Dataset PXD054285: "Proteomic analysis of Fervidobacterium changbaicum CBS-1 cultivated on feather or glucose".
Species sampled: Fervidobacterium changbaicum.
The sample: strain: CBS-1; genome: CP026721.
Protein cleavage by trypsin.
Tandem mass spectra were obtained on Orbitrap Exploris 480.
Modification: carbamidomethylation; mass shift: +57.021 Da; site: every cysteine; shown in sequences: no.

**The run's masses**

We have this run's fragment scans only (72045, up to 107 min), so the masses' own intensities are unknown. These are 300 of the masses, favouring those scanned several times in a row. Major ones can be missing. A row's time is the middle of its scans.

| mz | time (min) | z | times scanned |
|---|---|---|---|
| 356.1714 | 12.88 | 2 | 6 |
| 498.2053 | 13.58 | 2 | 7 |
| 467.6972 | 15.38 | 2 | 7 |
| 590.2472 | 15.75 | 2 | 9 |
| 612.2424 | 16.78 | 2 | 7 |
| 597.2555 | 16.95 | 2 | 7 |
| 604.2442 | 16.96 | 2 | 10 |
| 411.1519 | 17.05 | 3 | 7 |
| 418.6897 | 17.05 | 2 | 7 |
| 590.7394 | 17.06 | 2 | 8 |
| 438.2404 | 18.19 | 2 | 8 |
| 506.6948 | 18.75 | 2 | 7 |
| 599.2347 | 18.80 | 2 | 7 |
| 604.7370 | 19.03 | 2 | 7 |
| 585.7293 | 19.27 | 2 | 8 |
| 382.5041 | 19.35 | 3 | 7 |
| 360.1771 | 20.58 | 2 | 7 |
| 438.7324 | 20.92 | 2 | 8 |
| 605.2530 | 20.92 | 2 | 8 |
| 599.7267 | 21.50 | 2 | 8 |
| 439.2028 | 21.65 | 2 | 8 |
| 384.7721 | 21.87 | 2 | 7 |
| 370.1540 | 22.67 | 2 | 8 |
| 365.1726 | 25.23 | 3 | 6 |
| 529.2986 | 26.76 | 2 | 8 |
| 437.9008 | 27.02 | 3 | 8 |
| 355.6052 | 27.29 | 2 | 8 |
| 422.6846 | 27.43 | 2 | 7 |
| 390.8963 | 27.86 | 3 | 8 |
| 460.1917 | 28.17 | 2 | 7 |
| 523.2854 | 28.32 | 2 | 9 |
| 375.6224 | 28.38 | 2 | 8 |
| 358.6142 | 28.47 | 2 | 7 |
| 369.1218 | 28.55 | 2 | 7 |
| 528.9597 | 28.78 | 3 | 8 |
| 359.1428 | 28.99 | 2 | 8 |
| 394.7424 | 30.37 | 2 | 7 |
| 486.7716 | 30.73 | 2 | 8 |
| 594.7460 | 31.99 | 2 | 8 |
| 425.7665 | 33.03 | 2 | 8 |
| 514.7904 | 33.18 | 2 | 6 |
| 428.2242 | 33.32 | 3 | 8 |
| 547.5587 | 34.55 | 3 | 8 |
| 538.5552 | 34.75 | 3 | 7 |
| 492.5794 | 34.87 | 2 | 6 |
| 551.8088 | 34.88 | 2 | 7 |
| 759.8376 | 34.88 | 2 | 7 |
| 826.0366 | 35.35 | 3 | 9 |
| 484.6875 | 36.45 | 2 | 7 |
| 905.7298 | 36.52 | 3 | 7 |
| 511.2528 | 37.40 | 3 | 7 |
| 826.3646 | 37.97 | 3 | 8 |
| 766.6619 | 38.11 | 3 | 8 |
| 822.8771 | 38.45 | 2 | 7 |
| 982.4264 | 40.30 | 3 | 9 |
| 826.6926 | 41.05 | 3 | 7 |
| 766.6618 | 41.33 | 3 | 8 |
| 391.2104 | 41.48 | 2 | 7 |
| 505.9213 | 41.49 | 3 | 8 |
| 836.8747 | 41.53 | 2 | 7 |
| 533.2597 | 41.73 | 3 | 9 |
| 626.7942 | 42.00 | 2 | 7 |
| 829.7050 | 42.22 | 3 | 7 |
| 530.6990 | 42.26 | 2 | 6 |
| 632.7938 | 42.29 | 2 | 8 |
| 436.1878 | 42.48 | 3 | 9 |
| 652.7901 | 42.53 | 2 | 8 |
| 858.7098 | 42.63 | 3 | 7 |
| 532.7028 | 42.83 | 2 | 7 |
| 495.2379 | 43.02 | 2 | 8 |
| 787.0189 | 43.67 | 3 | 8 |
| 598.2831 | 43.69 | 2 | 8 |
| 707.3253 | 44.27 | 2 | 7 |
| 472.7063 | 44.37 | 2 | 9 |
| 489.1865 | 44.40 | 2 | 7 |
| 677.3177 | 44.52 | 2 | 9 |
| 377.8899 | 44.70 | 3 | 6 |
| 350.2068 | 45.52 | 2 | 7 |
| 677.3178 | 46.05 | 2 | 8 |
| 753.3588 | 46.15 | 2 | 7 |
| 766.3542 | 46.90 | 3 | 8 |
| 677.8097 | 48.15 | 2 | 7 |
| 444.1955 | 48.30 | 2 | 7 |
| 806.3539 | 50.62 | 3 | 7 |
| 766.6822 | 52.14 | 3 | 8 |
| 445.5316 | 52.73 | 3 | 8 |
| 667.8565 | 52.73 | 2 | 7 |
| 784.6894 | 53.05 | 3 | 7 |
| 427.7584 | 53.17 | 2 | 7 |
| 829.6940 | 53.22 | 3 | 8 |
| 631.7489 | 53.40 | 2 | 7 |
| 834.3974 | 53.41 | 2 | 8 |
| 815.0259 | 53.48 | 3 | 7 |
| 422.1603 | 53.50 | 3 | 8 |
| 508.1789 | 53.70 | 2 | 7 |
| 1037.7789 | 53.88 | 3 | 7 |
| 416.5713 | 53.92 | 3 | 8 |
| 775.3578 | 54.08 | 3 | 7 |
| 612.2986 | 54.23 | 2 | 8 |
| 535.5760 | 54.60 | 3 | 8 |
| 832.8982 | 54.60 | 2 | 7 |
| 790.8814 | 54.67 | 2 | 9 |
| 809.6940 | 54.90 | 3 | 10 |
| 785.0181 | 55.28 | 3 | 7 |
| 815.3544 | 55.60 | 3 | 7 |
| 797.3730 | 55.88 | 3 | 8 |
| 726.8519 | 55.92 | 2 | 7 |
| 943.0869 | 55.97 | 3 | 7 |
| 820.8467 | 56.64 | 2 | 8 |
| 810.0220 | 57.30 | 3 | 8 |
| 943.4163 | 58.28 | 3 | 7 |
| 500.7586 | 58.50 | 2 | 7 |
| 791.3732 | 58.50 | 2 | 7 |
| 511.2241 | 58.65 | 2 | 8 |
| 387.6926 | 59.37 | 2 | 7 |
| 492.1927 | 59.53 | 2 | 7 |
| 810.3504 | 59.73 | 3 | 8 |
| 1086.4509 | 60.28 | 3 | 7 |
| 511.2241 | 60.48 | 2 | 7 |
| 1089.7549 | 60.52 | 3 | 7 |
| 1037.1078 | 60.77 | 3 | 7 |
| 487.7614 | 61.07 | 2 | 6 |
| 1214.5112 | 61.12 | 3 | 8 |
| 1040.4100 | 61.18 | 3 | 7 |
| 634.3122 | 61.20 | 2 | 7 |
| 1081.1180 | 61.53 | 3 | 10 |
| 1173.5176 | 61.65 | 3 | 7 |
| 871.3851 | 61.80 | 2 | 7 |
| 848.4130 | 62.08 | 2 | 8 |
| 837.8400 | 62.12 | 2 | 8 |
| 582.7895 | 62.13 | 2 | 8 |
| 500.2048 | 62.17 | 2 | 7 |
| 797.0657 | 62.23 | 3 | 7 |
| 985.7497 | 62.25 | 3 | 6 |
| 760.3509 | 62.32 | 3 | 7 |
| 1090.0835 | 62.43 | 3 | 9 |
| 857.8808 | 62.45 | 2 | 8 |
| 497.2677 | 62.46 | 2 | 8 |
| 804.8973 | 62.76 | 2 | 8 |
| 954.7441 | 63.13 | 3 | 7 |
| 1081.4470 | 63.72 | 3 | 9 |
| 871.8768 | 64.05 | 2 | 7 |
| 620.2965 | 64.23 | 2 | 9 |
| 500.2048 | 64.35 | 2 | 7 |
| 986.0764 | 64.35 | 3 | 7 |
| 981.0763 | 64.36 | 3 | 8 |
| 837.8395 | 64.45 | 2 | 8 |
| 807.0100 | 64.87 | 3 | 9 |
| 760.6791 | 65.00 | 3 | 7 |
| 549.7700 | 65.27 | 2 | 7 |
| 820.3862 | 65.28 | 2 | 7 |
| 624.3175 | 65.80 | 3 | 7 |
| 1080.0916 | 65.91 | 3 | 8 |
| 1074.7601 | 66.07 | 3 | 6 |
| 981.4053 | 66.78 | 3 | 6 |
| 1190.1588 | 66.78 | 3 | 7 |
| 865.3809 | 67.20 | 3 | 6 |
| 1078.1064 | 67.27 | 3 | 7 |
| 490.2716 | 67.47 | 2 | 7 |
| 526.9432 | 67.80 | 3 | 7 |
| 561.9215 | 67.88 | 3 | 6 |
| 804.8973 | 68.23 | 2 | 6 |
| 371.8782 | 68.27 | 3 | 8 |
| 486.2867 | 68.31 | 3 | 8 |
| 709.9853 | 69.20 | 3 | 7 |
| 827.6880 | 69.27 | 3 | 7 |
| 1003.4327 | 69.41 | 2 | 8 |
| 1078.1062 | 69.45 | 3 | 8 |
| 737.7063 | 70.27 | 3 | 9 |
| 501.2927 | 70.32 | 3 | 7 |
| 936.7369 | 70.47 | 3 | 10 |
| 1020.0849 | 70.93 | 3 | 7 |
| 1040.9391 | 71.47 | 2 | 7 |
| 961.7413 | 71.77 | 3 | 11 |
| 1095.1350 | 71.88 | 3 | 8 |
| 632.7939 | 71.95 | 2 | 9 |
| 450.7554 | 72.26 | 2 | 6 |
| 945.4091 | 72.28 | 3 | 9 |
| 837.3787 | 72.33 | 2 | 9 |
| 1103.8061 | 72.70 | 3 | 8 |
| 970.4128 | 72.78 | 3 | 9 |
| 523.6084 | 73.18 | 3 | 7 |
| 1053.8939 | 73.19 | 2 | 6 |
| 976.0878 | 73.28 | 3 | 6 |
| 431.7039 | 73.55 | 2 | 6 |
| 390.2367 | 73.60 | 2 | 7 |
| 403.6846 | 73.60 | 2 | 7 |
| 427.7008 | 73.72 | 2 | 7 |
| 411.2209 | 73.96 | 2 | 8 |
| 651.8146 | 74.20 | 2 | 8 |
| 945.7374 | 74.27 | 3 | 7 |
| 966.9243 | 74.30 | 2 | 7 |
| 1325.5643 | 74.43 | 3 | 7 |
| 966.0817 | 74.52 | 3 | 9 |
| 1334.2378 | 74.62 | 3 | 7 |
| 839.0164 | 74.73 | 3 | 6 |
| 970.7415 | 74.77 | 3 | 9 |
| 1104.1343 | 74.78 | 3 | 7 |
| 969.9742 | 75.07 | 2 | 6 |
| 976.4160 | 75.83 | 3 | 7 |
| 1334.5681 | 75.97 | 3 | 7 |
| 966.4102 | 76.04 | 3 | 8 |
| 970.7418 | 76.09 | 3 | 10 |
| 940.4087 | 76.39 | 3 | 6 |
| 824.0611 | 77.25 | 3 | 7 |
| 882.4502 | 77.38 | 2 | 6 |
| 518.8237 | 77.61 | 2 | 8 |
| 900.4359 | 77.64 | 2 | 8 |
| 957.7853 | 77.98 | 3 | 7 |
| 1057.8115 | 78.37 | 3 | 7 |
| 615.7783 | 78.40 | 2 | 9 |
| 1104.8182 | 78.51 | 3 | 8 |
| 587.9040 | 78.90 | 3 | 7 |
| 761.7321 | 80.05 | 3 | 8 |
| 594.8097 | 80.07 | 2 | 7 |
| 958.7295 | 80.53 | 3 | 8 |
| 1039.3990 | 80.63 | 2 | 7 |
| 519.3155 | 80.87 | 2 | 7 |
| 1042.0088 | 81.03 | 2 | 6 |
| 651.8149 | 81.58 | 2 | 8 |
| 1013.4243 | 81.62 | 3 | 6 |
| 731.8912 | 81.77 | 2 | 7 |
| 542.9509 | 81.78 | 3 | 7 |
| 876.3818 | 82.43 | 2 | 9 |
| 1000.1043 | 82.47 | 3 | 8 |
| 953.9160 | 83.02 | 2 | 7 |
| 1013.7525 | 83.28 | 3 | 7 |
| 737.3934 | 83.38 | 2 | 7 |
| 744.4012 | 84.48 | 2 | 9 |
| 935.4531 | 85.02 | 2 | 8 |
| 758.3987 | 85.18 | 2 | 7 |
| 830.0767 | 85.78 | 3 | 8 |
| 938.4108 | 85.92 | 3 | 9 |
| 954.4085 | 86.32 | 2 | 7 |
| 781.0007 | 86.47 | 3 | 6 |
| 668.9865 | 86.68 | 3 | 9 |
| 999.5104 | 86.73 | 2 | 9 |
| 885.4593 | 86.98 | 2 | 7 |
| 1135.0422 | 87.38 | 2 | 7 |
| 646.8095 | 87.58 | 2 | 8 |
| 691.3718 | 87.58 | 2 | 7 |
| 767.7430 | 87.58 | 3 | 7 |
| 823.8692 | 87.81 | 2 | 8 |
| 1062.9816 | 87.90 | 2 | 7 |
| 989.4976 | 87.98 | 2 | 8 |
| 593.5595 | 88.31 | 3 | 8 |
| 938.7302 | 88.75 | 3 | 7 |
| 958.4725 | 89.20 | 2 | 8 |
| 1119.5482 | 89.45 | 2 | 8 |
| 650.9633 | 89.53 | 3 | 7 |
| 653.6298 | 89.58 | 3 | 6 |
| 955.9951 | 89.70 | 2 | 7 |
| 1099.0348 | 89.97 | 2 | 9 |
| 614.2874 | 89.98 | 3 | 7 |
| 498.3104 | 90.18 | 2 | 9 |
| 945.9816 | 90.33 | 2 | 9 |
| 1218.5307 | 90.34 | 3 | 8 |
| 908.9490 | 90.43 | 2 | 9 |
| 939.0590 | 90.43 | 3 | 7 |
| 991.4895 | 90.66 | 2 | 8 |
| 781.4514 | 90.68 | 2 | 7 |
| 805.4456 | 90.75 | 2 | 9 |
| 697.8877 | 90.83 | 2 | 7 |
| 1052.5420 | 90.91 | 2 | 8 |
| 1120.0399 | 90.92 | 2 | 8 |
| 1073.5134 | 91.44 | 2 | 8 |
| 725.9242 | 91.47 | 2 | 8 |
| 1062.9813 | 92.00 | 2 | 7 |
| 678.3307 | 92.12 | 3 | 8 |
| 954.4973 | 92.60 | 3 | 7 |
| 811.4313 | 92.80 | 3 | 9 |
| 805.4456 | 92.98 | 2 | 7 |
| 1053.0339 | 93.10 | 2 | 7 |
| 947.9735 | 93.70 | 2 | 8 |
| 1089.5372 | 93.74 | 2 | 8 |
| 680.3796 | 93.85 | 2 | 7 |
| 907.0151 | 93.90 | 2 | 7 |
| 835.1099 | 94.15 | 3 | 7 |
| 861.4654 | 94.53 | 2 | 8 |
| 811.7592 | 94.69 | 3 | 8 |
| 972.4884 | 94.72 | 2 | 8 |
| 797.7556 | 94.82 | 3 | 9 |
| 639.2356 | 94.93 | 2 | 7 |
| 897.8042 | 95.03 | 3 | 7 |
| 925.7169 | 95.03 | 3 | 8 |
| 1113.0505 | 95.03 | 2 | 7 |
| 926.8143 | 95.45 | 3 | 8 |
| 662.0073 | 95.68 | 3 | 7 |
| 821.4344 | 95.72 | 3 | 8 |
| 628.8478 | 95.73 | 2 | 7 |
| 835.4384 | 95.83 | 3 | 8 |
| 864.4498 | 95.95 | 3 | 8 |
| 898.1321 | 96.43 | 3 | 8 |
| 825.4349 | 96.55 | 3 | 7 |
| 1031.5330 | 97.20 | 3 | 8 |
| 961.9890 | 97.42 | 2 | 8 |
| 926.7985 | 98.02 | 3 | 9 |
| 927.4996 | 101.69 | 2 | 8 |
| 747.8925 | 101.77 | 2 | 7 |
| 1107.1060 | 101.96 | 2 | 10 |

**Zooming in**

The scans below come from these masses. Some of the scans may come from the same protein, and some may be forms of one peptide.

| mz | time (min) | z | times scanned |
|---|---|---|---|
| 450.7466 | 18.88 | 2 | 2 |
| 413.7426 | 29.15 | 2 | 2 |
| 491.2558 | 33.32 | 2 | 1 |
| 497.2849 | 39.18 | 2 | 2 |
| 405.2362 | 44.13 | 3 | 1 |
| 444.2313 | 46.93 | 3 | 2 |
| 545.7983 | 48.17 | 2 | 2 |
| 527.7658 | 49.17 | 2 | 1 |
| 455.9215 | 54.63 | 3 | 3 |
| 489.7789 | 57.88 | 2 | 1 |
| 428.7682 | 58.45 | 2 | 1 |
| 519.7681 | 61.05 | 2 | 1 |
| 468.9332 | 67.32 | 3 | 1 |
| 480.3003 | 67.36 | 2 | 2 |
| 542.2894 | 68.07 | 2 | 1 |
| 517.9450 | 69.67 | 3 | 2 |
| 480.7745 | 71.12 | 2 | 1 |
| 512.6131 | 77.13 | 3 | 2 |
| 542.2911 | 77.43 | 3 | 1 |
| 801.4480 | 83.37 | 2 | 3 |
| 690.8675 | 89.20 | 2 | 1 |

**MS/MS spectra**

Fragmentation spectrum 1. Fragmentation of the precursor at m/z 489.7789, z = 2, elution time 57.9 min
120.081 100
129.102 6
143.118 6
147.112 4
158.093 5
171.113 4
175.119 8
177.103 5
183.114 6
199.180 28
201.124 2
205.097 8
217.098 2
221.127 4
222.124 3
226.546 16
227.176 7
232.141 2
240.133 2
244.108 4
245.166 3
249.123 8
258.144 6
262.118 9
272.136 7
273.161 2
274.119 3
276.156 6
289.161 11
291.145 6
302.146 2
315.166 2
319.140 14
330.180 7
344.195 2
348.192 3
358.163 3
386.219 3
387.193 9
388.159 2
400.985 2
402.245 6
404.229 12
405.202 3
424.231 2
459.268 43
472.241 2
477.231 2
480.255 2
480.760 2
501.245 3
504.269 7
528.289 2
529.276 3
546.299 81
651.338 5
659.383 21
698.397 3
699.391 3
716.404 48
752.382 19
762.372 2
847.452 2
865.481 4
Proposed sequence: LLTFVEEK (confidence 0.99)
Identified fragments: 120.081 = imm. F | 129.102 = y1-H2O | 147.112 = y1 | 199.180 = a2 | 227.176 = b2 | 258.144 = y2-H2O | 276.156 = y2 | 330.180 = int. TFV-H2O | 348.192 = int. TFV | 358.163 = int. VEE | 387.193 = y3-H2O | 405.202 = y3 | 424.231 = y7-H2O++ | 504.269 = y4 | 651.338 = y5 | 752.382 = y6 | 847.452 = y7-H2O | 865.481 = y7

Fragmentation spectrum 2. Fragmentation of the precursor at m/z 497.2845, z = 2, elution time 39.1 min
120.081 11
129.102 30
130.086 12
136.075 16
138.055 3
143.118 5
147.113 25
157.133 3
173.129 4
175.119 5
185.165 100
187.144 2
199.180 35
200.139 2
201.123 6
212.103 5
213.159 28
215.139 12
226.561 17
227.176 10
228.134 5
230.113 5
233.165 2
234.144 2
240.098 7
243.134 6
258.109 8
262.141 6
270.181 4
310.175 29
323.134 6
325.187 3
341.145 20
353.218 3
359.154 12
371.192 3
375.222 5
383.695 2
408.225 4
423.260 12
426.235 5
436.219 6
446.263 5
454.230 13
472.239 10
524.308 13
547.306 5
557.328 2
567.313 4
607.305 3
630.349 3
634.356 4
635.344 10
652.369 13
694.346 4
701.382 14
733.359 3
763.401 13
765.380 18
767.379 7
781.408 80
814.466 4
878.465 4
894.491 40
Proposed sequence: VLEQTLYK (confidence 0.99)
Identified fragments: 129.102 = y1-H2O | 130.086 = y1-NH3 | 136.075 = imm. Y | 147.113 = y1 | 185.165 = a2 | 187.144 = int. TL-CO | 212.103 = int. QT-H2O | 213.159 = b2 | 215.139 = int. TL | 230.113 = int. QT | 240.098 = int. EQ-H2O | 243.134 = int. LE | 258.109 = int. EQ | 310.175 = y2 | 341.145 = int. EQT-H2O | 359.154 = int. EQT | 371.192 = int. LEQ | 423.260 = y3 | 472.239 = int. LEQT | 524.308 = y4 | 634.356 = y5-H2O | 635.344 = y5-NH3 | 652.369 = y5 | 763.401 = y6-H2O | 781.408 = y6 | 894.491 = y7

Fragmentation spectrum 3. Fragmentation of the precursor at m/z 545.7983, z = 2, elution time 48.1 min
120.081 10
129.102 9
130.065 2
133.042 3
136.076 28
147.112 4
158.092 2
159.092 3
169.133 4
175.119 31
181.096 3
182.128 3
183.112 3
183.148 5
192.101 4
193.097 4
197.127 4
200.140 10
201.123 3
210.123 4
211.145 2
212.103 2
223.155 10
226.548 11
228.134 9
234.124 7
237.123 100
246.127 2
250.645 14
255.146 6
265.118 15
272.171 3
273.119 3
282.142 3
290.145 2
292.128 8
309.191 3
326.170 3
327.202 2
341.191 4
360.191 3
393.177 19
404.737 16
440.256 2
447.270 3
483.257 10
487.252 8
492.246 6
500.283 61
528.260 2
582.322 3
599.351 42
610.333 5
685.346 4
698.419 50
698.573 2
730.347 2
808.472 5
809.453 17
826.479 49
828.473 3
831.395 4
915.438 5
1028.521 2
Proposed sequence: TYQVVPIDR (confidence 0.99)
Identified fragments: 136.076 = imm. Y | 158.092 = y1-NH3 | 169.133 = int. VP-CO | 175.119 = y1 | 183.148 = int. PI-CO | 197.127 = int. VP | 200.140 = int. QV-CO | 211.145 = int. PI | 228.134 = int. QV | 237.123 = a2 | 250.645 = y4++ | 265.118 = b2 | 273.119 = y2-NH3 | 290.145 = y2 | 292.128 = int. YQ | 326.170 = int. PID | 327.202 = int. QVV | 393.177 = b3 | 404.737 = y7-H2O++ | 483.257 = y4-NH3 | 492.246 = b4 | 500.283 = y4 | 582.322 = y5-NH3 | 599.351 = y5 | 698.419 = y6 | 808.472 = y7-H2O | 809.453 = y7-NH3 | 826.479 = y7
Probably mixed in: HIPVYITENMVGHK [z=3] - 147.112 = y1 | 341.191 = y3 | 447.270 = b4 | 610.333 = b5 | 685.346 = y6 | 915.438 = y8 | 1028.521 = y9

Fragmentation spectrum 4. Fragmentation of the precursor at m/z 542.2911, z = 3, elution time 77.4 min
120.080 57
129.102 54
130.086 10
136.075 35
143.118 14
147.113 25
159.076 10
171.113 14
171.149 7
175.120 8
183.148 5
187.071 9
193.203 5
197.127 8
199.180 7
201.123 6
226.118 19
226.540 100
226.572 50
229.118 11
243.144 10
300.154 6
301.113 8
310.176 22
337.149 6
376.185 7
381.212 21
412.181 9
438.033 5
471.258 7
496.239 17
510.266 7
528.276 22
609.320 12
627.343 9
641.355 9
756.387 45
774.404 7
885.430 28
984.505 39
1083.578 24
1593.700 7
Proposed sequence: IGENKVVEFLDAYK (confidence 0.99)
Identified fragments: 120.080 = imm. F | 129.102 = y1-H2O | 130.086 = y1-NH3 | 136.075 = imm. Y | 143.118 = a2 | 147.113 = y1 | 159.076 = int. GE-CO | 171.113 = b2 | 187.071 = int. GE | 201.123 = int. VE-CO | 229.118 = int. VE | 243.144 = int. NK | 300.154 = b3 | 301.113 = int. GEN | 310.176 = y2 | 376.185 = int. VEF | 381.212 = y3 | 471.258 = int. ENKV | 496.239 = y4 | 609.320 = y5 | 641.355 = b6 | 756.387 = y6 | 885.430 = y7 | 984.505 = y8 | 1083.578 = y9

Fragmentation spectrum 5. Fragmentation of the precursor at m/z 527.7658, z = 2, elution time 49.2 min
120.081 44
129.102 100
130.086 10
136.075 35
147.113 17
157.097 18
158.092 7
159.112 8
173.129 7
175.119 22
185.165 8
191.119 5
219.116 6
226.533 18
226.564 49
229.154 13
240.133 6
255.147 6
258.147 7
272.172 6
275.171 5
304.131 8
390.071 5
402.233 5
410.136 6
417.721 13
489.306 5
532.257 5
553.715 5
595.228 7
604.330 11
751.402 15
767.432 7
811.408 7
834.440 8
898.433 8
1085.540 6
Proposed sequence: GVM(ox)FDITQK (confidence 0.99)
Identified fragments: 120.081 = imm. F | 129.102 = a2 | 130.086 = y1-NH3 | 147.113 = y1 | 157.097 = b2 | 240.133 = b3-CH4SO | 258.147 = y2-NH3 | 275.171 = y2 | 304.131 = b3 | 410.136 = int. M(ox)FD | 489.306 = y4 | 604.330 = y5 | 751.402 = y6 | 834.440 = y7-CH4SO | 898.433 = y7

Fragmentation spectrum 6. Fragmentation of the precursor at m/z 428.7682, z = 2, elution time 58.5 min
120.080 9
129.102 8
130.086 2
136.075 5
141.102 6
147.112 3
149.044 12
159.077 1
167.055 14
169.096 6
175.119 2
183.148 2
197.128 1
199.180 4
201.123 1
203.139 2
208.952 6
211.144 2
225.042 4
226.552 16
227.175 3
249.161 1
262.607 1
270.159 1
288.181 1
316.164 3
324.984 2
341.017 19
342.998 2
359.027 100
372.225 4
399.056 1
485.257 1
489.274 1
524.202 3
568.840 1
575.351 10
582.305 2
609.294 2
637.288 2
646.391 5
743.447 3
Proposed sequence: LPAPAFIK (confidence 0.90)
Identified fragments: 120.080 = imm. F | 129.102 = y1-H2O | 130.086 = y1-NH3 | 147.112 = y1 | 183.148 = a2 | 211.144 = b2 | 288.181 = y5++ | 372.225 = y7++ | 575.351 = y5 | 646.391 = y6 | 743.447 = y7

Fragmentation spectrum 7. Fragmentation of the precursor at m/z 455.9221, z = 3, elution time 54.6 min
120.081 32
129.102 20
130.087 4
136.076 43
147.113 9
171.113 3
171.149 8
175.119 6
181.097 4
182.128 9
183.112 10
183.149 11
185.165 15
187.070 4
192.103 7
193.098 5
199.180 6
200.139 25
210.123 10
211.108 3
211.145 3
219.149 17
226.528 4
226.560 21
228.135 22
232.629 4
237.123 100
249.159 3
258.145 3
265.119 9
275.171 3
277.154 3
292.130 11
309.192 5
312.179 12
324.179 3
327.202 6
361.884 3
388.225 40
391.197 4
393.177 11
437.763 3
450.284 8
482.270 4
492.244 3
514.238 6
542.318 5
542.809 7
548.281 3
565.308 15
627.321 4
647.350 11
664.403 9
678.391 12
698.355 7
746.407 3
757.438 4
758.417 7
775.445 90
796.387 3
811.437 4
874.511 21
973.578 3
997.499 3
Relative to scan 3, the neutral mass is about 275.16 Da heavier. The peaks in common include that scan's b2, b3 and b4. Moved by the same mass, divided by the ion's charge: that scan's y1 to 450.284 (y3 here), y2 to 565.308 (y4 here), y4 to 775.445 (y6 here), y4++ to 388.225 (y6++ here), y5 to 874.511 (y7 here).
Proposed sequence: TYQVVPIDRFK (confidence 0.99)
Identified fragments: 120.081 = imm. F | 129.102 = y1-H2O | 130.087 = y1-NH3 | 136.076 = imm. Y | 147.113 = y1 | 183.149 = int. PI-CO | 200.139 = int. QV-CO | 211.145 = int. PI | 228.135 = int. QV | 237.123 = a2 | 265.119 = b2 | 277.154 = y2-NH3 | 292.130 = int. YQ | 327.202 = int. QVV | 388.225 = y6++ | 391.197 = int. YQV | 393.177 = b3 | 437.763 = y7++ | 450.284 = y3 | 482.270 = int. PIDR | 492.244 = b4 | 542.318 = y9-H2O++ | 542.809 = y9-NH3++ | 548.281 = y4-NH3 | 565.308 = y4 | 678.391 = y5 | 757.438 = y6-H2O | 758.417 = y6-NH3 | 775.445 = y6 | 874.511 = y7 | 973.578 = y8
Probably mixed in: VIGVGEIAISDHR [z=3] - 175.119 = y1 | 312.179 = y2 | 514.238 = y4 | 627.321 = y5 | 698.355 = y6 | 811.437 = y7 | 997.499 = y9

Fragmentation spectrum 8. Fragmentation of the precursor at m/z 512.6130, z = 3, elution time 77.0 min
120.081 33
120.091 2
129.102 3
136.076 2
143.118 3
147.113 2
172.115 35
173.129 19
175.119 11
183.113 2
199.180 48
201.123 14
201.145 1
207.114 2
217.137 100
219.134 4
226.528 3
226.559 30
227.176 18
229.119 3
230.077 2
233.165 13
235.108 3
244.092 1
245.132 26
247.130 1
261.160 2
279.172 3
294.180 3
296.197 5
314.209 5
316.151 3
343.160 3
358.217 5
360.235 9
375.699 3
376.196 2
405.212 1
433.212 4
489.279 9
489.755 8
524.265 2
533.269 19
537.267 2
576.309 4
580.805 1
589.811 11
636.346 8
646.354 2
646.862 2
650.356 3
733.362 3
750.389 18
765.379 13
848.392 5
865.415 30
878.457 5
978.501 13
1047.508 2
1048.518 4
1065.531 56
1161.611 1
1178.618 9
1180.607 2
Proposed sequence: MIIISLDNFEGKR (confidence 0.99)
Identified fragments: 120.081 = imm. F | 173.129 = int. IS-CO | 175.119 = y1 | 183.113 = int. IS-H2O | 199.180 = int. II-CO | 201.123 = int. IS | 217.137 = a2 | 227.176 = int. II | 229.119 = int. LD | 230.077 = int. DN | 245.132 = b2 | 296.197 = int. IIS-H2O | 314.209 = int. IIS | 316.151 = int. SLD | 343.160 = int. LDN | 358.217 = b3 | 360.235 = y3 | 375.699 = y6++ | 433.212 = y7++ | 489.279 = y4 | 489.755 = y8++ | 524.265 = y9-H2O++ | 533.269 = y9++ | 580.805 = y10-H2O++ | 589.811 = y10++ | 636.346 = y5 | 646.354 = y11++ | 646.862 = y11++ M+1 | 733.362 = y6-NH3 | 750.389 = y6 | 848.392 = y7-NH3 | 865.415 = y7 | 978.501 = y8 | 1065.531 = y9 | 1178.618 = y10

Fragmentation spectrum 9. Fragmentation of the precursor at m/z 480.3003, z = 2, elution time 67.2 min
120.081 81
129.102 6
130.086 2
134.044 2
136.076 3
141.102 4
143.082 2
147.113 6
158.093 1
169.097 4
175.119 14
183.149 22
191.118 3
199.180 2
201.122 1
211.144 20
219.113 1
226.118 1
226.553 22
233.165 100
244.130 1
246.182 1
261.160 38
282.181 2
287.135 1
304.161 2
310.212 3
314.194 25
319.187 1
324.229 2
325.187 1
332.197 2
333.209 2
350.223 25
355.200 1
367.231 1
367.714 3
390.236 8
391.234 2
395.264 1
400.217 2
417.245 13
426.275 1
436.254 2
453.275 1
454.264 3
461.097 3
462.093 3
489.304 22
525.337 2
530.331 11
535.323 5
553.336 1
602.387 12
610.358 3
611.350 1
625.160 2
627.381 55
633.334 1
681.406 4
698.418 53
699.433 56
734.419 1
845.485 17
Proposed sequence: FIPLVGSVK (confidence 0.99)
Identified fragments: 120.081 = imm. F | 129.102 = y1-H2O | 130.086 = y1-NH3 | 147.113 = y1 | 183.149 = int. IP-CO | 211.144 = int. IP | 226.118 = int. VGS-H2O | 233.165 = a2 | 244.130 = int. VGS | 246.182 = y2 | 261.160 = b2 | 310.212 = int. PLV | 324.229 = int. IPL | 333.209 = y3 | 350.223 = y7++ | 367.231 = int. PLVG | 390.236 = y4 | 454.264 = int. PLVGS | 489.304 = y5 | 553.336 = int. PLVGSV | 602.387 = y6 | 627.381 = b6 | 699.433 = y7

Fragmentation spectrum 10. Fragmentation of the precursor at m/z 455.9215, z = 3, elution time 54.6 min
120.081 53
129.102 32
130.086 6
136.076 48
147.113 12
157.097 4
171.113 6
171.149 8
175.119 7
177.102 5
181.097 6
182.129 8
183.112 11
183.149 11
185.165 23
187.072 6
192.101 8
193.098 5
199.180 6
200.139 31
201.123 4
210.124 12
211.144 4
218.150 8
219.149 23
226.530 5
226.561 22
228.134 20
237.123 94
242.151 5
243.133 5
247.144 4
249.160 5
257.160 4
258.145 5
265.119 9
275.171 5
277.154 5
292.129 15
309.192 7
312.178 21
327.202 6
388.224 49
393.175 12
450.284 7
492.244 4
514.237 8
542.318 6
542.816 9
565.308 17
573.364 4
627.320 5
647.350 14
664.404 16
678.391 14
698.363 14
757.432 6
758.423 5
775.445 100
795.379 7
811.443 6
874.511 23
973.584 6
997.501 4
The same precursor as scan 7 and at about the same time. The peaks in common include scan 7's y1, y3, y4, y5, y6, y6++, y7 and y8.
Proposed sequence: TYQVVPIDRFK (confidence 0.99)
Identified fragments: 120.081 = imm. F | 129.102 = y1-H2O | 130.086 = y1-NH3 | 136.076 = imm. Y | 147.113 = y1 | 183.149 = int. PI-CO | 200.139 = int. QV-CO | 211.144 = int. PI | 228.134 = int. QV | 237.123 = a2 | 265.119 = b2 | 277.154 = y2-NH3 | 292.129 = int. YQ | 327.202 = int. QVV | 388.224 = y6++ | 393.175 = b3 | 450.284 = y3 | 492.244 = b4 | 542.318 = y9-H2O++ | 542.816 = y9-NH3++ | 565.308 = y4 | 678.391 = y5 | 757.432 = y6-H2O | 758.423 = y6-NH3 | 775.445 = y6 | 874.511 = y7 | 973.584 = y8
Probably mixed in: VIGVGEIAISDHR [z=3] - 175.119 = y1 | 312.178 = y2 | 514.237 = y4 | 627.320 = y5 | 811.443 = y7 | 997.501 = y9

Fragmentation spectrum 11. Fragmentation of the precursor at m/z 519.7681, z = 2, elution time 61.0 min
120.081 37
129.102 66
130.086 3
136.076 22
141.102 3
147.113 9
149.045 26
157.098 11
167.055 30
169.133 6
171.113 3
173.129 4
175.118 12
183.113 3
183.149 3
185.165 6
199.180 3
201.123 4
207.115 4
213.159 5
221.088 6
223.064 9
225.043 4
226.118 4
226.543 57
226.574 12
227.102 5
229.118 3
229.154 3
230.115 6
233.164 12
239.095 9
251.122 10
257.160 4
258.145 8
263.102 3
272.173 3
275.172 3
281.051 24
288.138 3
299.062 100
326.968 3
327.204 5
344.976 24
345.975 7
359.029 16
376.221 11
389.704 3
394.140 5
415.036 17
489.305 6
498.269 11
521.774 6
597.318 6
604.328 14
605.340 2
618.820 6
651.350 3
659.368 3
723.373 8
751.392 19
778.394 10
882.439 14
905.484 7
Compared with scan 5, the neutral mass is about 16.00 Da lighter. Recurring here: scan 5's b2, y1, y2, y4, y5 and y6. Shifted by that mass: scan 5's b3 to 288.138, y7 to 882.439.
Proposed sequence: GVMFDITQK (confidence 0.99)
Identified fragments: 120.081 = imm. F | 129.102 = a2 | 130.086 = y1-NH3 | 147.113 = y1 | 157.098 = b2 | 257.160 = y2-H2O | 258.145 = y2-NH3 | 275.172 = y2 | 288.138 = b3 | 376.221 = y3 | 394.140 = int. MFD | 489.305 = y4 | 604.328 = y5 | 751.392 = y6 | 882.439 = y7

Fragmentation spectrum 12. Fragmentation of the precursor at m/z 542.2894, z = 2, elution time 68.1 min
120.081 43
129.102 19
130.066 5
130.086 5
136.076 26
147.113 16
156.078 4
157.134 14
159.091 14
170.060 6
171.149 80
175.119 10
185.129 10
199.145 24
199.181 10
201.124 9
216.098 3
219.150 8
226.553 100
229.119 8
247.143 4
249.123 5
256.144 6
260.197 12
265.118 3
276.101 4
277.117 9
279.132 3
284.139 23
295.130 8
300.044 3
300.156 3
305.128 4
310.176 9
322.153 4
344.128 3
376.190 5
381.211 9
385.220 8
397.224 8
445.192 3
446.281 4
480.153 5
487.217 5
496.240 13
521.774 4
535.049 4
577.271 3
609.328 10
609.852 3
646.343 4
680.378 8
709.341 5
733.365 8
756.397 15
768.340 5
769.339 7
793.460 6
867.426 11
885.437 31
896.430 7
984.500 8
Against scan 4, this peptide measures about 541.29 Da lighter. Recurring here: that scan's y1, y2, y3, y4, y5, y6, y7 and y8.
Proposed sequence: VVEFLDAYK (confidence 0.99)
Identified fragments: 120.081 = imm. F | 129.102 = y1-H2O | 130.086 = y1-NH3 | 136.076 = imm. Y | 147.113 = y1 | 171.149 = a2 | 199.145 = b2 | 201.124 = int. VE-CO | 229.119 = int. VE | 249.123 = int. EF-CO | 277.117 = int. EF | 300.156 = int. LDA | 310.176 = y2 | 376.190 = int. VEF | 381.211 = y3 | 496.240 = y4 | 609.328 = y5 | 756.397 = y6 | 867.426 = y7-H2O | 885.437 = y7 | 984.500 = y8

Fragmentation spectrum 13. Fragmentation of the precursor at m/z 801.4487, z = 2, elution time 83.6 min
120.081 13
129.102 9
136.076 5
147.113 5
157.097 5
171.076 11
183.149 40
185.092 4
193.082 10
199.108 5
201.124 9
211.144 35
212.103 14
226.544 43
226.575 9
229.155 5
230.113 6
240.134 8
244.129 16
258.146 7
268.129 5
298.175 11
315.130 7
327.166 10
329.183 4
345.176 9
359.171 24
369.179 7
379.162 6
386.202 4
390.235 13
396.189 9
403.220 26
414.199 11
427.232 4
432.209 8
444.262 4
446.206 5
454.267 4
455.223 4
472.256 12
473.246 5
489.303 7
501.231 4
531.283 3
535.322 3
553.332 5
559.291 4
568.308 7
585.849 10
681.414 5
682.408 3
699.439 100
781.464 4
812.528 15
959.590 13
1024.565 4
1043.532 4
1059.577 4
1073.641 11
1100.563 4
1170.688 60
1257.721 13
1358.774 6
Relative to scan 9, this peptide measures about 642.30 Da heavier. The peaks in common include that scan's y1, y4, y5 and y7.
Proposed sequence: SGVTSPNFIPLVGSVK (confidence 0.99)
Identified fragments: 120.081 = imm. F | 129.102 = y1-H2O | 147.113 = y1 | 157.097 = int. GV | 183.149 = int. IP-CO | 185.092 = int. SP | 201.124 = int. VT | 211.144 = int. IP | 212.103 = int. PN | 229.155 = y2-NH3 | 240.134 = int. GVT-H2O | 244.129 = b3 | 258.146 = int. GVT | 327.166 = b4-H2O | 345.176 = b4 | 359.171 = int. PNF | 390.235 = y4 | 414.199 = b5-H2O | 432.209 = b5 | 446.206 = int. SPNF | 454.267 = int. PLVGS | 472.256 = int. PNFI | 489.303 = y5 | 553.332 = int. PLVGSV | 585.849 = y11++ | 682.408 = y7-NH3 | 699.439 = y7 | 812.528 = y8 | 959.590 = y9 | 1073.641 = y10 | 1170.688 = y11 | 1257.721 = y12 | 1358.774 = y13

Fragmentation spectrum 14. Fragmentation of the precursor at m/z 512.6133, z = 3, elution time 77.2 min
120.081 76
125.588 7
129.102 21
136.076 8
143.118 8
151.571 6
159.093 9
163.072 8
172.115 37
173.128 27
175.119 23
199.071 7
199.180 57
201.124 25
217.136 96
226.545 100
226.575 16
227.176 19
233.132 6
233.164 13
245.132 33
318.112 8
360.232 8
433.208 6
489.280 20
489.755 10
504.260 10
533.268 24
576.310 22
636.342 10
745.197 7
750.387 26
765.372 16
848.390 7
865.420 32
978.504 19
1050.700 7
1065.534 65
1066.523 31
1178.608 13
Same precursor as scan 8 and at about the same time. Recurring here: scan 8's y6, y7, y7++, y8, y8++, y9, y9++ and y10.
Proposed sequence: MIIISLDNFEGKR (confidence 0.99)
Identified fragments: 120.081 = imm. F | 173.128 = int. IS-CO | 175.119 = y1 | 199.180 = int. II-CO | 201.124 = int. IS | 217.136 = a2 | 227.176 = int. II | 245.132 = b2 | 360.232 = y3 | 433.208 = y7++ | 489.280 = y4 | 489.755 = y8++ | 533.268 = y9++ | 636.342 = y5 | 750.387 = y6 | 848.390 = y7-NH3 | 865.420 = y7 | 978.504 = y8 | 1065.534 = y9 | 1178.608 = y10

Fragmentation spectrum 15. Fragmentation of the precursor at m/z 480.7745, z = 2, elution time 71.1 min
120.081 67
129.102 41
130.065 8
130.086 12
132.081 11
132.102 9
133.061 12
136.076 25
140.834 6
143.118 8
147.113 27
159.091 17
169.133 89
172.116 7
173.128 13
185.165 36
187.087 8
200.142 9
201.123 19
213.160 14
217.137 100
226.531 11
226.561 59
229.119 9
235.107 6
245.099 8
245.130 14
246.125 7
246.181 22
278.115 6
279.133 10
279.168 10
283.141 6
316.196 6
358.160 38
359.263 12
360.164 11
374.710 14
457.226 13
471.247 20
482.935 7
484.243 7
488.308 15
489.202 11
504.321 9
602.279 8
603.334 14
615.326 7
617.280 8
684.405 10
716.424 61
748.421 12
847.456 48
Proposed sequence: IMLDELVK (confidence 0.99)
Identified fragments: 129.102 = y1-H2O | 130.086 = y1-NH3 | 147.113 = y1 | 217.137 = a2 | 245.130 = b2 | 246.181 = y2 | 358.160 = int. LDE | 359.263 = y3 | 457.226 = int. DELV | 471.247 = int. LDEL | 488.308 = y4 | 489.202 = int. MLDE | 602.279 = b5 | 603.334 = y5 | 716.424 = y6 | 847.456 = y7

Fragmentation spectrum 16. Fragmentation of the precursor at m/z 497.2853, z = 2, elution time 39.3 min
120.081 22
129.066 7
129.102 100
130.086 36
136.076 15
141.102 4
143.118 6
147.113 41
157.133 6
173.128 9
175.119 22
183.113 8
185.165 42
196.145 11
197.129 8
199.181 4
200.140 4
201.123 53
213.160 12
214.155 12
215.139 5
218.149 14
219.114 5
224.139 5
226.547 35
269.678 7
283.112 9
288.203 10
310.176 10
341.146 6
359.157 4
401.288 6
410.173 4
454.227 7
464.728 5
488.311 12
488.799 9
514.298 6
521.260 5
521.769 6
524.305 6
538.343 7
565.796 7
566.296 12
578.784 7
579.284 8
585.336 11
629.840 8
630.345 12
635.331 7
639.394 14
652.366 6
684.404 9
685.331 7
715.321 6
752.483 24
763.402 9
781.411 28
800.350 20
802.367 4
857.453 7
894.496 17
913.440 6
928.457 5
The same precursor as scan 2 and at about the same time. Recurring here: that scan's b2, y1, y2, y4, y5, y6 and y7.
Proposed sequence: VLEQTLYK (confidence 0.99)
Identified fragments: 129.102 = y1-H2O | 130.086 = y1-NH3 | 136.076 = imm. Y | 147.113 = y1 | 185.165 = a2 | 213.160 = b2 | 310.176 = y2 | 341.146 = int. EQT-H2O | 359.157 = int. EQT | 524.305 = y4 | 652.366 = y5 | 763.402 = y6-H2O | 781.411 = y6 | 894.496 = y7

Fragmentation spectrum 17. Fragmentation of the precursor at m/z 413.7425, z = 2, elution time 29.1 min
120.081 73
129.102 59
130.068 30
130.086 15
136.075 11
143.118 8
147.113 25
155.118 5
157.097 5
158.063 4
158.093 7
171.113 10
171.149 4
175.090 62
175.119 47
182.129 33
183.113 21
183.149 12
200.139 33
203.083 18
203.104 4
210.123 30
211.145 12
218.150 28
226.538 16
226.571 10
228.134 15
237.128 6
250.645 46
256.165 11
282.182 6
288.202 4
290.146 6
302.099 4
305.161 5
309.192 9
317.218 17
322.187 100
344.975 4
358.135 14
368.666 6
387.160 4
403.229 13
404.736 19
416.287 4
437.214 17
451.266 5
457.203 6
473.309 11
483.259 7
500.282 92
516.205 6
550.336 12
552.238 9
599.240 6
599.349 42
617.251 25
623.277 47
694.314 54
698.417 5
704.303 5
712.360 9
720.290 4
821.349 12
Relative to scan 3, the neutral mass is about 264.11 Da lighter. Shared peaks include scan 3's y1, y2, y4, y4++, y5 and y6. Shifted by that mass: that scan's b4 to 228.134 (b2 here).
Proposed sequence: QVVPIDR (confidence 0.99)
Identified fragments: 158.093 = y1-NH3 | 175.119 = y1 | 200.139 = a2 | 210.123 = b2-H2O | 228.134 = b2 | 250.645 = y4++ | 290.146 = y2 | 309.192 = b3-H2O | 403.229 = y3 | 404.736 = prec-H2O++ | 483.259 = y4-NH3 | 500.282 = y4 | 599.349 = y5 | 698.417 = y6

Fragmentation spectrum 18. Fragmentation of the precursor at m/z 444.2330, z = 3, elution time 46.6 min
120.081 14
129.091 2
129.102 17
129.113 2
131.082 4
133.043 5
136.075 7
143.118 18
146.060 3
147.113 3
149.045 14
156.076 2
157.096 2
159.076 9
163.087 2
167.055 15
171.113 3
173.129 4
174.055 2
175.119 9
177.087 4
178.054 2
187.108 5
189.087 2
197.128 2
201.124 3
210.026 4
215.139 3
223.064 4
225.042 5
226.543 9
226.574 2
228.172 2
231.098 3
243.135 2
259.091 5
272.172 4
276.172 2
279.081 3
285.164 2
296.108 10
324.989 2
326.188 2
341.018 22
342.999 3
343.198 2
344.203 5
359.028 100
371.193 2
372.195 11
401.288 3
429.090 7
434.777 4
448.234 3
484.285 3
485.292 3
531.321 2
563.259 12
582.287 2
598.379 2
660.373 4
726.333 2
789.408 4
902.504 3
Proposed sequence: GIEEIEEIDRK (confidence 0.80); something unlisted (confidence 0.20)
Identified fragments: 129.102 = y1-H2O | 129.113 = imm. R | 143.118 = a2 | 147.113 = y1 | 171.113 = b2 | 531.321 = y4 | 660.373 = y5 | 789.408 = y6 | 902.504 = y7

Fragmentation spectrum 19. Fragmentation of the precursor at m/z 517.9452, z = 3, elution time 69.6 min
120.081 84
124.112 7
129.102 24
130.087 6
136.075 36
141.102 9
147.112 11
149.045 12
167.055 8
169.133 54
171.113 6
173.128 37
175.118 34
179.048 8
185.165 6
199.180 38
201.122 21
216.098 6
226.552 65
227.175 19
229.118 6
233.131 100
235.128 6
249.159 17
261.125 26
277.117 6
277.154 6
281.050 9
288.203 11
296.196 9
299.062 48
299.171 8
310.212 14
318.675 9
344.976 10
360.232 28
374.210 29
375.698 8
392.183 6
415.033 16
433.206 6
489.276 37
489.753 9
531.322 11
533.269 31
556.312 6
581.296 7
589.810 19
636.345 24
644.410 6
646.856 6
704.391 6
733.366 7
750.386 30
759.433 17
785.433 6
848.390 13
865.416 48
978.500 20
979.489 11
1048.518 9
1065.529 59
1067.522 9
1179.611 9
Against scan 14, the neutral mass is about 16.00 Da heavier. The peaks in common include scan 14's y5, y6, y7, y7++, y8, y8++, y9 and y9++. Moved by the same mass: scan 14's b2 to 261.125.
Proposed sequence: M(ox)IIISLDNFEGKR (confidence 0.99)
Identified fragments: 120.081 = imm. F | 173.128 = int. IS-CO | 175.118 = y1 | 199.180 = int. II-CO | 201.122 = int. IS | 227.175 = int. II | 229.118 = int. LD | 233.131 = a2 | 261.125 = b2 | 277.117 = int. FE | 310.212 = b3-CH4SO | 318.675 = y5++ | 360.232 = y3 | 374.210 = b3 | 375.698 = y6++ | 433.206 = y7++ | 489.276 = y4 | 489.753 = y8++ | 533.269 = y9++ | 556.312 = b5-H2O | 581.296 = y10-NH3++ | 589.810 = y10++ | 636.345 = y5 | 733.366 = y6-NH3 | 750.386 = y6 | 848.390 = y7-NH3 | 865.416 = y7 | 978.500 = y8 | 1065.529 = y9

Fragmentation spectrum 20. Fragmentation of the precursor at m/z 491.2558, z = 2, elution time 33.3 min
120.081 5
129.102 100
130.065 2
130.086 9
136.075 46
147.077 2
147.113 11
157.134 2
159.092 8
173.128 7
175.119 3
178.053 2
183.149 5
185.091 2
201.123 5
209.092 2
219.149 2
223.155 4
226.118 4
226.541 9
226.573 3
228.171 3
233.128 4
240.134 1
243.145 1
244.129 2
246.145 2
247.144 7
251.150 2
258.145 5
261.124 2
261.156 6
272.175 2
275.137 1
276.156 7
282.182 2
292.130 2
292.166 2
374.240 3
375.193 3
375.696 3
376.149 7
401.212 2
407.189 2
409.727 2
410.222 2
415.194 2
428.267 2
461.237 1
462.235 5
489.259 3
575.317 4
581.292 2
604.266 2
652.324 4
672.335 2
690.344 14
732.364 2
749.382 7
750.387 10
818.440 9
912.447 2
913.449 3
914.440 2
Proposed sequence: YKDLWEK (confidence 0.99)
Identified fragments: 129.102 = y1-H2O | 130.086 = y1-NH3 | 136.075 = imm. Y | 147.113 = y1 | 159.092 = imm. W | 258.145 = y2-H2O | 275.137 = b2-NH3 | 276.156 = y2 | 292.166 = b2 | 401.212 = y6-NH3++ | 407.189 = b3 | 409.727 = y6++ | 415.194 = int. DLW | 462.235 = y3 | 575.317 = y4 | 672.335 = y5-H2O | 690.344 = y5 | 818.440 = y6

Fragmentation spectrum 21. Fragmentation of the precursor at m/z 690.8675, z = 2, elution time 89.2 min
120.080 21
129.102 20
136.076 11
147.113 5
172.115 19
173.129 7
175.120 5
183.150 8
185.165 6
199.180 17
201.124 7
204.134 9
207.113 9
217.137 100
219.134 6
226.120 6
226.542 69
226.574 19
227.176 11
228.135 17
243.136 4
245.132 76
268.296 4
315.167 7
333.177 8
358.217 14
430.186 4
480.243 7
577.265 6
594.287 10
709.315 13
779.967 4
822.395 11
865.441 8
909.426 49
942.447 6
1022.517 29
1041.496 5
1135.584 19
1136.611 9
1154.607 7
Proposed sequence: MIIISLDNFEGK selected as M+1 (confidence 0.99)
Identified fragments: 120.080 = imm. F | 129.102 = y1-H2O | 147.113 = y1 | 173.129 = int. IS-CO | 199.180 = int. II-CO | 201.124 = int. IS | 204.134 = y2 | 217.137 = a2 | 227.176 = int. II | 245.132 = b2 | 315.167 = y3-H2O | 333.177 = y3 | 358.217 = b3 | 480.243 = y4 | 577.265 = y5-NH3 | 594.287 = y5 | 709.315 = y6 | 822.395 = y7 | 909.426 = y8 | 1022.517 = y9 | 1135.584 = y10

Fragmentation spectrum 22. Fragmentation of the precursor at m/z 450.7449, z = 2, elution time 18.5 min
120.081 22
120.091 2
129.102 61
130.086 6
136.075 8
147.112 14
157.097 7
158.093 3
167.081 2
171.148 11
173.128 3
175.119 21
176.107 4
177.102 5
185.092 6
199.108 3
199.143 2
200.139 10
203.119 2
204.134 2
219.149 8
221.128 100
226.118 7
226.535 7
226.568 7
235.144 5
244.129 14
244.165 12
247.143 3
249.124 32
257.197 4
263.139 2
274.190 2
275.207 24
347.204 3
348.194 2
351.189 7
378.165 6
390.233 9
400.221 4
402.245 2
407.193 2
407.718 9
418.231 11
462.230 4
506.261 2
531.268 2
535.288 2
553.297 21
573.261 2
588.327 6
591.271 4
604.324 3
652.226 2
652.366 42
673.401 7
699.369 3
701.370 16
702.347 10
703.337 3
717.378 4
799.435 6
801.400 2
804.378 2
Proposed sequence: TFVYDKK (confidence 0.99)
Identified fragments: 120.081 = imm. F | 129.102 = y1-H2O | 130.086 = y1-NH3 | 136.075 = imm. Y | 147.112 = y1 | 219.149 = int. FV-CO | 221.128 = a2 | 235.144 = int. VY-CO | 244.129 = int. DK | 247.143 = int. FV | 249.124 = b2 | 257.197 = y2-H2O | 263.139 = int. VY | 275.207 = y2 | 348.194 = b3 | 378.165 = int. VYD | 390.233 = y3 | 400.221 = y6++ | 407.193 = int. YDK | 506.261 = int. VYDK | 535.288 = y4-H2O | 553.297 = y4 | 652.366 = y5 | 799.435 = y6

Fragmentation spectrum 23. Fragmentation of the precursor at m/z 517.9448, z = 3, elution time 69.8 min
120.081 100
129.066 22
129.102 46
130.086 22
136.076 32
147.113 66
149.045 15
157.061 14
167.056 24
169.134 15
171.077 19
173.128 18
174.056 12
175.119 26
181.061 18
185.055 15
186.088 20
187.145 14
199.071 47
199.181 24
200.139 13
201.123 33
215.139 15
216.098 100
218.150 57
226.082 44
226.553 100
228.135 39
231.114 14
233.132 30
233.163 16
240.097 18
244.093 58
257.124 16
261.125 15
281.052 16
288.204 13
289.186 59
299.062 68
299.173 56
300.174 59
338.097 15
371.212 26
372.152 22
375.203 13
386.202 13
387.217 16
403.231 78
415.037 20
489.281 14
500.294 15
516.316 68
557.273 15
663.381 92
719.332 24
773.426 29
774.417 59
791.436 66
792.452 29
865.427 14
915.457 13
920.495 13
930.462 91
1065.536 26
Same precursor as scan 19 and at about the same time. Shared peaks include that scan's b2, y1, y4, y7 and y9.
Proposed sequence: M(ox)IIISLDNFEGKR (confidence 0.90)
Identified fragments: 120.081 = imm. F | 175.119 = y1 | 233.132 = a2 | 261.125 = b2 | 489.281 = y4 | 865.427 = y7 | 1065.536 = y9

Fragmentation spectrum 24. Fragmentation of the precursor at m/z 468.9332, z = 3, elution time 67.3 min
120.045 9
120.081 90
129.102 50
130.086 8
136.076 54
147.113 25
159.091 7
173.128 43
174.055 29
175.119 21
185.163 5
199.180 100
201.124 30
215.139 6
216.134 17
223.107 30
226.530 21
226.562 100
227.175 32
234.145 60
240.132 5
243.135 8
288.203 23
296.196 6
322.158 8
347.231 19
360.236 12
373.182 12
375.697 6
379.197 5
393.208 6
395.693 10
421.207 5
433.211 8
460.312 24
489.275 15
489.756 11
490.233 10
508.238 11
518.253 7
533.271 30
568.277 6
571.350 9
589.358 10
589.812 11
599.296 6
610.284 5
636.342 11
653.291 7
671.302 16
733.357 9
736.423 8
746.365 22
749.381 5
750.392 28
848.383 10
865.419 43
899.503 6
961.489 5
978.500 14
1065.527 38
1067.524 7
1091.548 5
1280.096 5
Relative to scan 8, the neutral mass is about 131.04 Da lighter. Recurring here: that scan's y6++, y7, y7++, y8, y8++, y9, y9++ and y10++. Moved by the same mass: scan 8's b3 to 227.175 (b2 here).
Proposed sequence: IIISLDNFEGKR (confidence 0.99)
Identified fragments: 120.081 = imm. F | 175.119 = y1 | 199.180 = a2 | 227.175 = b2 | 360.236 = y3 | 375.697 = y6++ | 433.211 = y7++ | 489.275 = y4 | 489.756 = y8++ | 490.233 = int. LDNF | 533.271 = y9++ | 589.812 = y10++ | 636.342 = y5 | 733.357 = y6-NH3 | 750.392 = y6 | 848.383 = y7-NH3 | 865.419 = y7 | 899.503 = b8-NH3 | 961.489 = y8-NH3 | 978.500 = y8 | 1065.527 = y9

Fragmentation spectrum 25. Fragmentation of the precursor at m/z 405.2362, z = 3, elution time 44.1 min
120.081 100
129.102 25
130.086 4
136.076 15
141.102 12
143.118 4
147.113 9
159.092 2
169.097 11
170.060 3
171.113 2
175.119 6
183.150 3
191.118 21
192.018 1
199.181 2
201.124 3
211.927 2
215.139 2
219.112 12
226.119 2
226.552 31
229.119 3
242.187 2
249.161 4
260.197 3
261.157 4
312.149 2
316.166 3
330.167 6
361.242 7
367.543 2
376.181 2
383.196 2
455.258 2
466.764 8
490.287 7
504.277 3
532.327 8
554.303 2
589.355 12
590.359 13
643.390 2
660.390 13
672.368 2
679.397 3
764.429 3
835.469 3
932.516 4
Compared with scan 6, this peptide measures about 357.16 Da heavier. The peaks in common include scan 6's y1. Shifted by that mass, divided by the ion's charge: scan 6's y5 to 932.516 (y8 here), y5++ to 466.764 (y8++ here).
Proposed sequence: LPAPAFIKDNK (confidence 0.99)
Identified fragments: 120.081 = imm. F | 129.102 = y1-H2O | 130.086 = y1-NH3 | 147.113 = y1 | 183.150 = a2 | 261.157 = y2 | 316.166 = int. PAF | 367.543 = y10+++ | 376.181 = y3 | 466.764 = y8++ | 504.277 = y4 | 672.368 = int. PAFIKD | 764.429 = y6 | 835.469 = y7 | 932.516 = y8
Probably mixed in: FAVETLK [z=2] - 219.112 = b2 | 260.197 = y2 | 361.242 = y3 | 490.287 = y4 | 589.355 = y5 | 660.390 = y6

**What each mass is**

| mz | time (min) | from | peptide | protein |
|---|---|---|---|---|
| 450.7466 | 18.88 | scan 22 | TFVYDKK | PAS domain S-box protein (A0AAE6CEA5) |
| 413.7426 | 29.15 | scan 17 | QVVPIDR | PAS domain S-box protein (A0AAE6CEA5) |
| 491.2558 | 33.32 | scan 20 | YKDLWEK | PAS domain S-box protein (A0AAE6CEA5) |
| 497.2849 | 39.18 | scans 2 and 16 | VLEQTLYK | PAS domain S-box protein (A0AAE6CEA5) |
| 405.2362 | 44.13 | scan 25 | LPAPAFIKDNK | PAS domain S-box protein (A0AAE6CEA5) |
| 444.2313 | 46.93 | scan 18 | GIEEIEEIDRK (uncertain) | PAS domain S-box protein (A0AAE6CEA5), if the peptide is right |
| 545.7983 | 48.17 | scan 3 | TYQVVPIDR | PAS domain S-box protein (A0AAE6CEA5) |
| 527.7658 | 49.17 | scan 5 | GVM(ox)FDITQK | PAS domain S-box protein (A0AAE6CEA5) |
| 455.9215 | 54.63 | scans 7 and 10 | TYQVVPIDRFK | PAS domain S-box protein (A0AAE6CEA5) |
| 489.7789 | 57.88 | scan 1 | LLTFVEEK | PAS domain S-box protein (A0AAE6CEA5) |
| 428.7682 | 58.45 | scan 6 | LPAPAFIK | PAS domain S-box protein (A0AAE6CEA5) |
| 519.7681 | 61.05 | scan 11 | GVMFDITQK | PAS domain S-box protein (A0AAE6CEA5) |
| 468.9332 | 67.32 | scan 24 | IIISLDNFEGKR | PAS domain S-box protein (A0AAE6CEA5) |
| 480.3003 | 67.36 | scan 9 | FIPLVGSVK | PAS domain S-box protein (A0AAE6CEA5) |
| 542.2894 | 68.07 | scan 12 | VVEFLDAYK | PAS domain S-box protein (A0AAE6CEA5) |
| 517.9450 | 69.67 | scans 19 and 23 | M(ox)IIISLDNFEGKR | PAS domain S-box protein (A0AAE6CEA5) |
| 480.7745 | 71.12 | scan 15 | IMLDELVK | PAS domain S-box protein (A0AAE6CEA5) |
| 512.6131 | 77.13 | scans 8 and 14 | MIIISLDNFEGKR | PAS domain S-box protein (A0AAE6CEA5) |
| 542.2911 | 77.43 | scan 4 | IGENKVVEFLDAYK | PAS domain S-box protein (A0AAE6CEA5) |
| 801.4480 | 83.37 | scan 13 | SGVTSPNFIPLVGSVK | PAS domain S-box protein (A0AAE6CEA5) |
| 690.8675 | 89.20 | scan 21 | MIIISLDNFEGK selected as M+1 | PAS domain S-box protein (A0AAE6CEA5) |

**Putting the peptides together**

- Scans 1, 2, 3, 4, 5, 6, 7, 8, 9, 10, 11, 12, 13, 14, 15, 16, 17, 19, 20, 21, 22, 23, 24 and 25: 18 peptides of PAS domain S-box protein (CBS1_07025, A0AAE6CEA5). These scans cover residues 14-24, 102-126, 187-204, 270-277, 323-336, 343-365 and 371-383 of its 408 residues. Scan 18 may belong here too.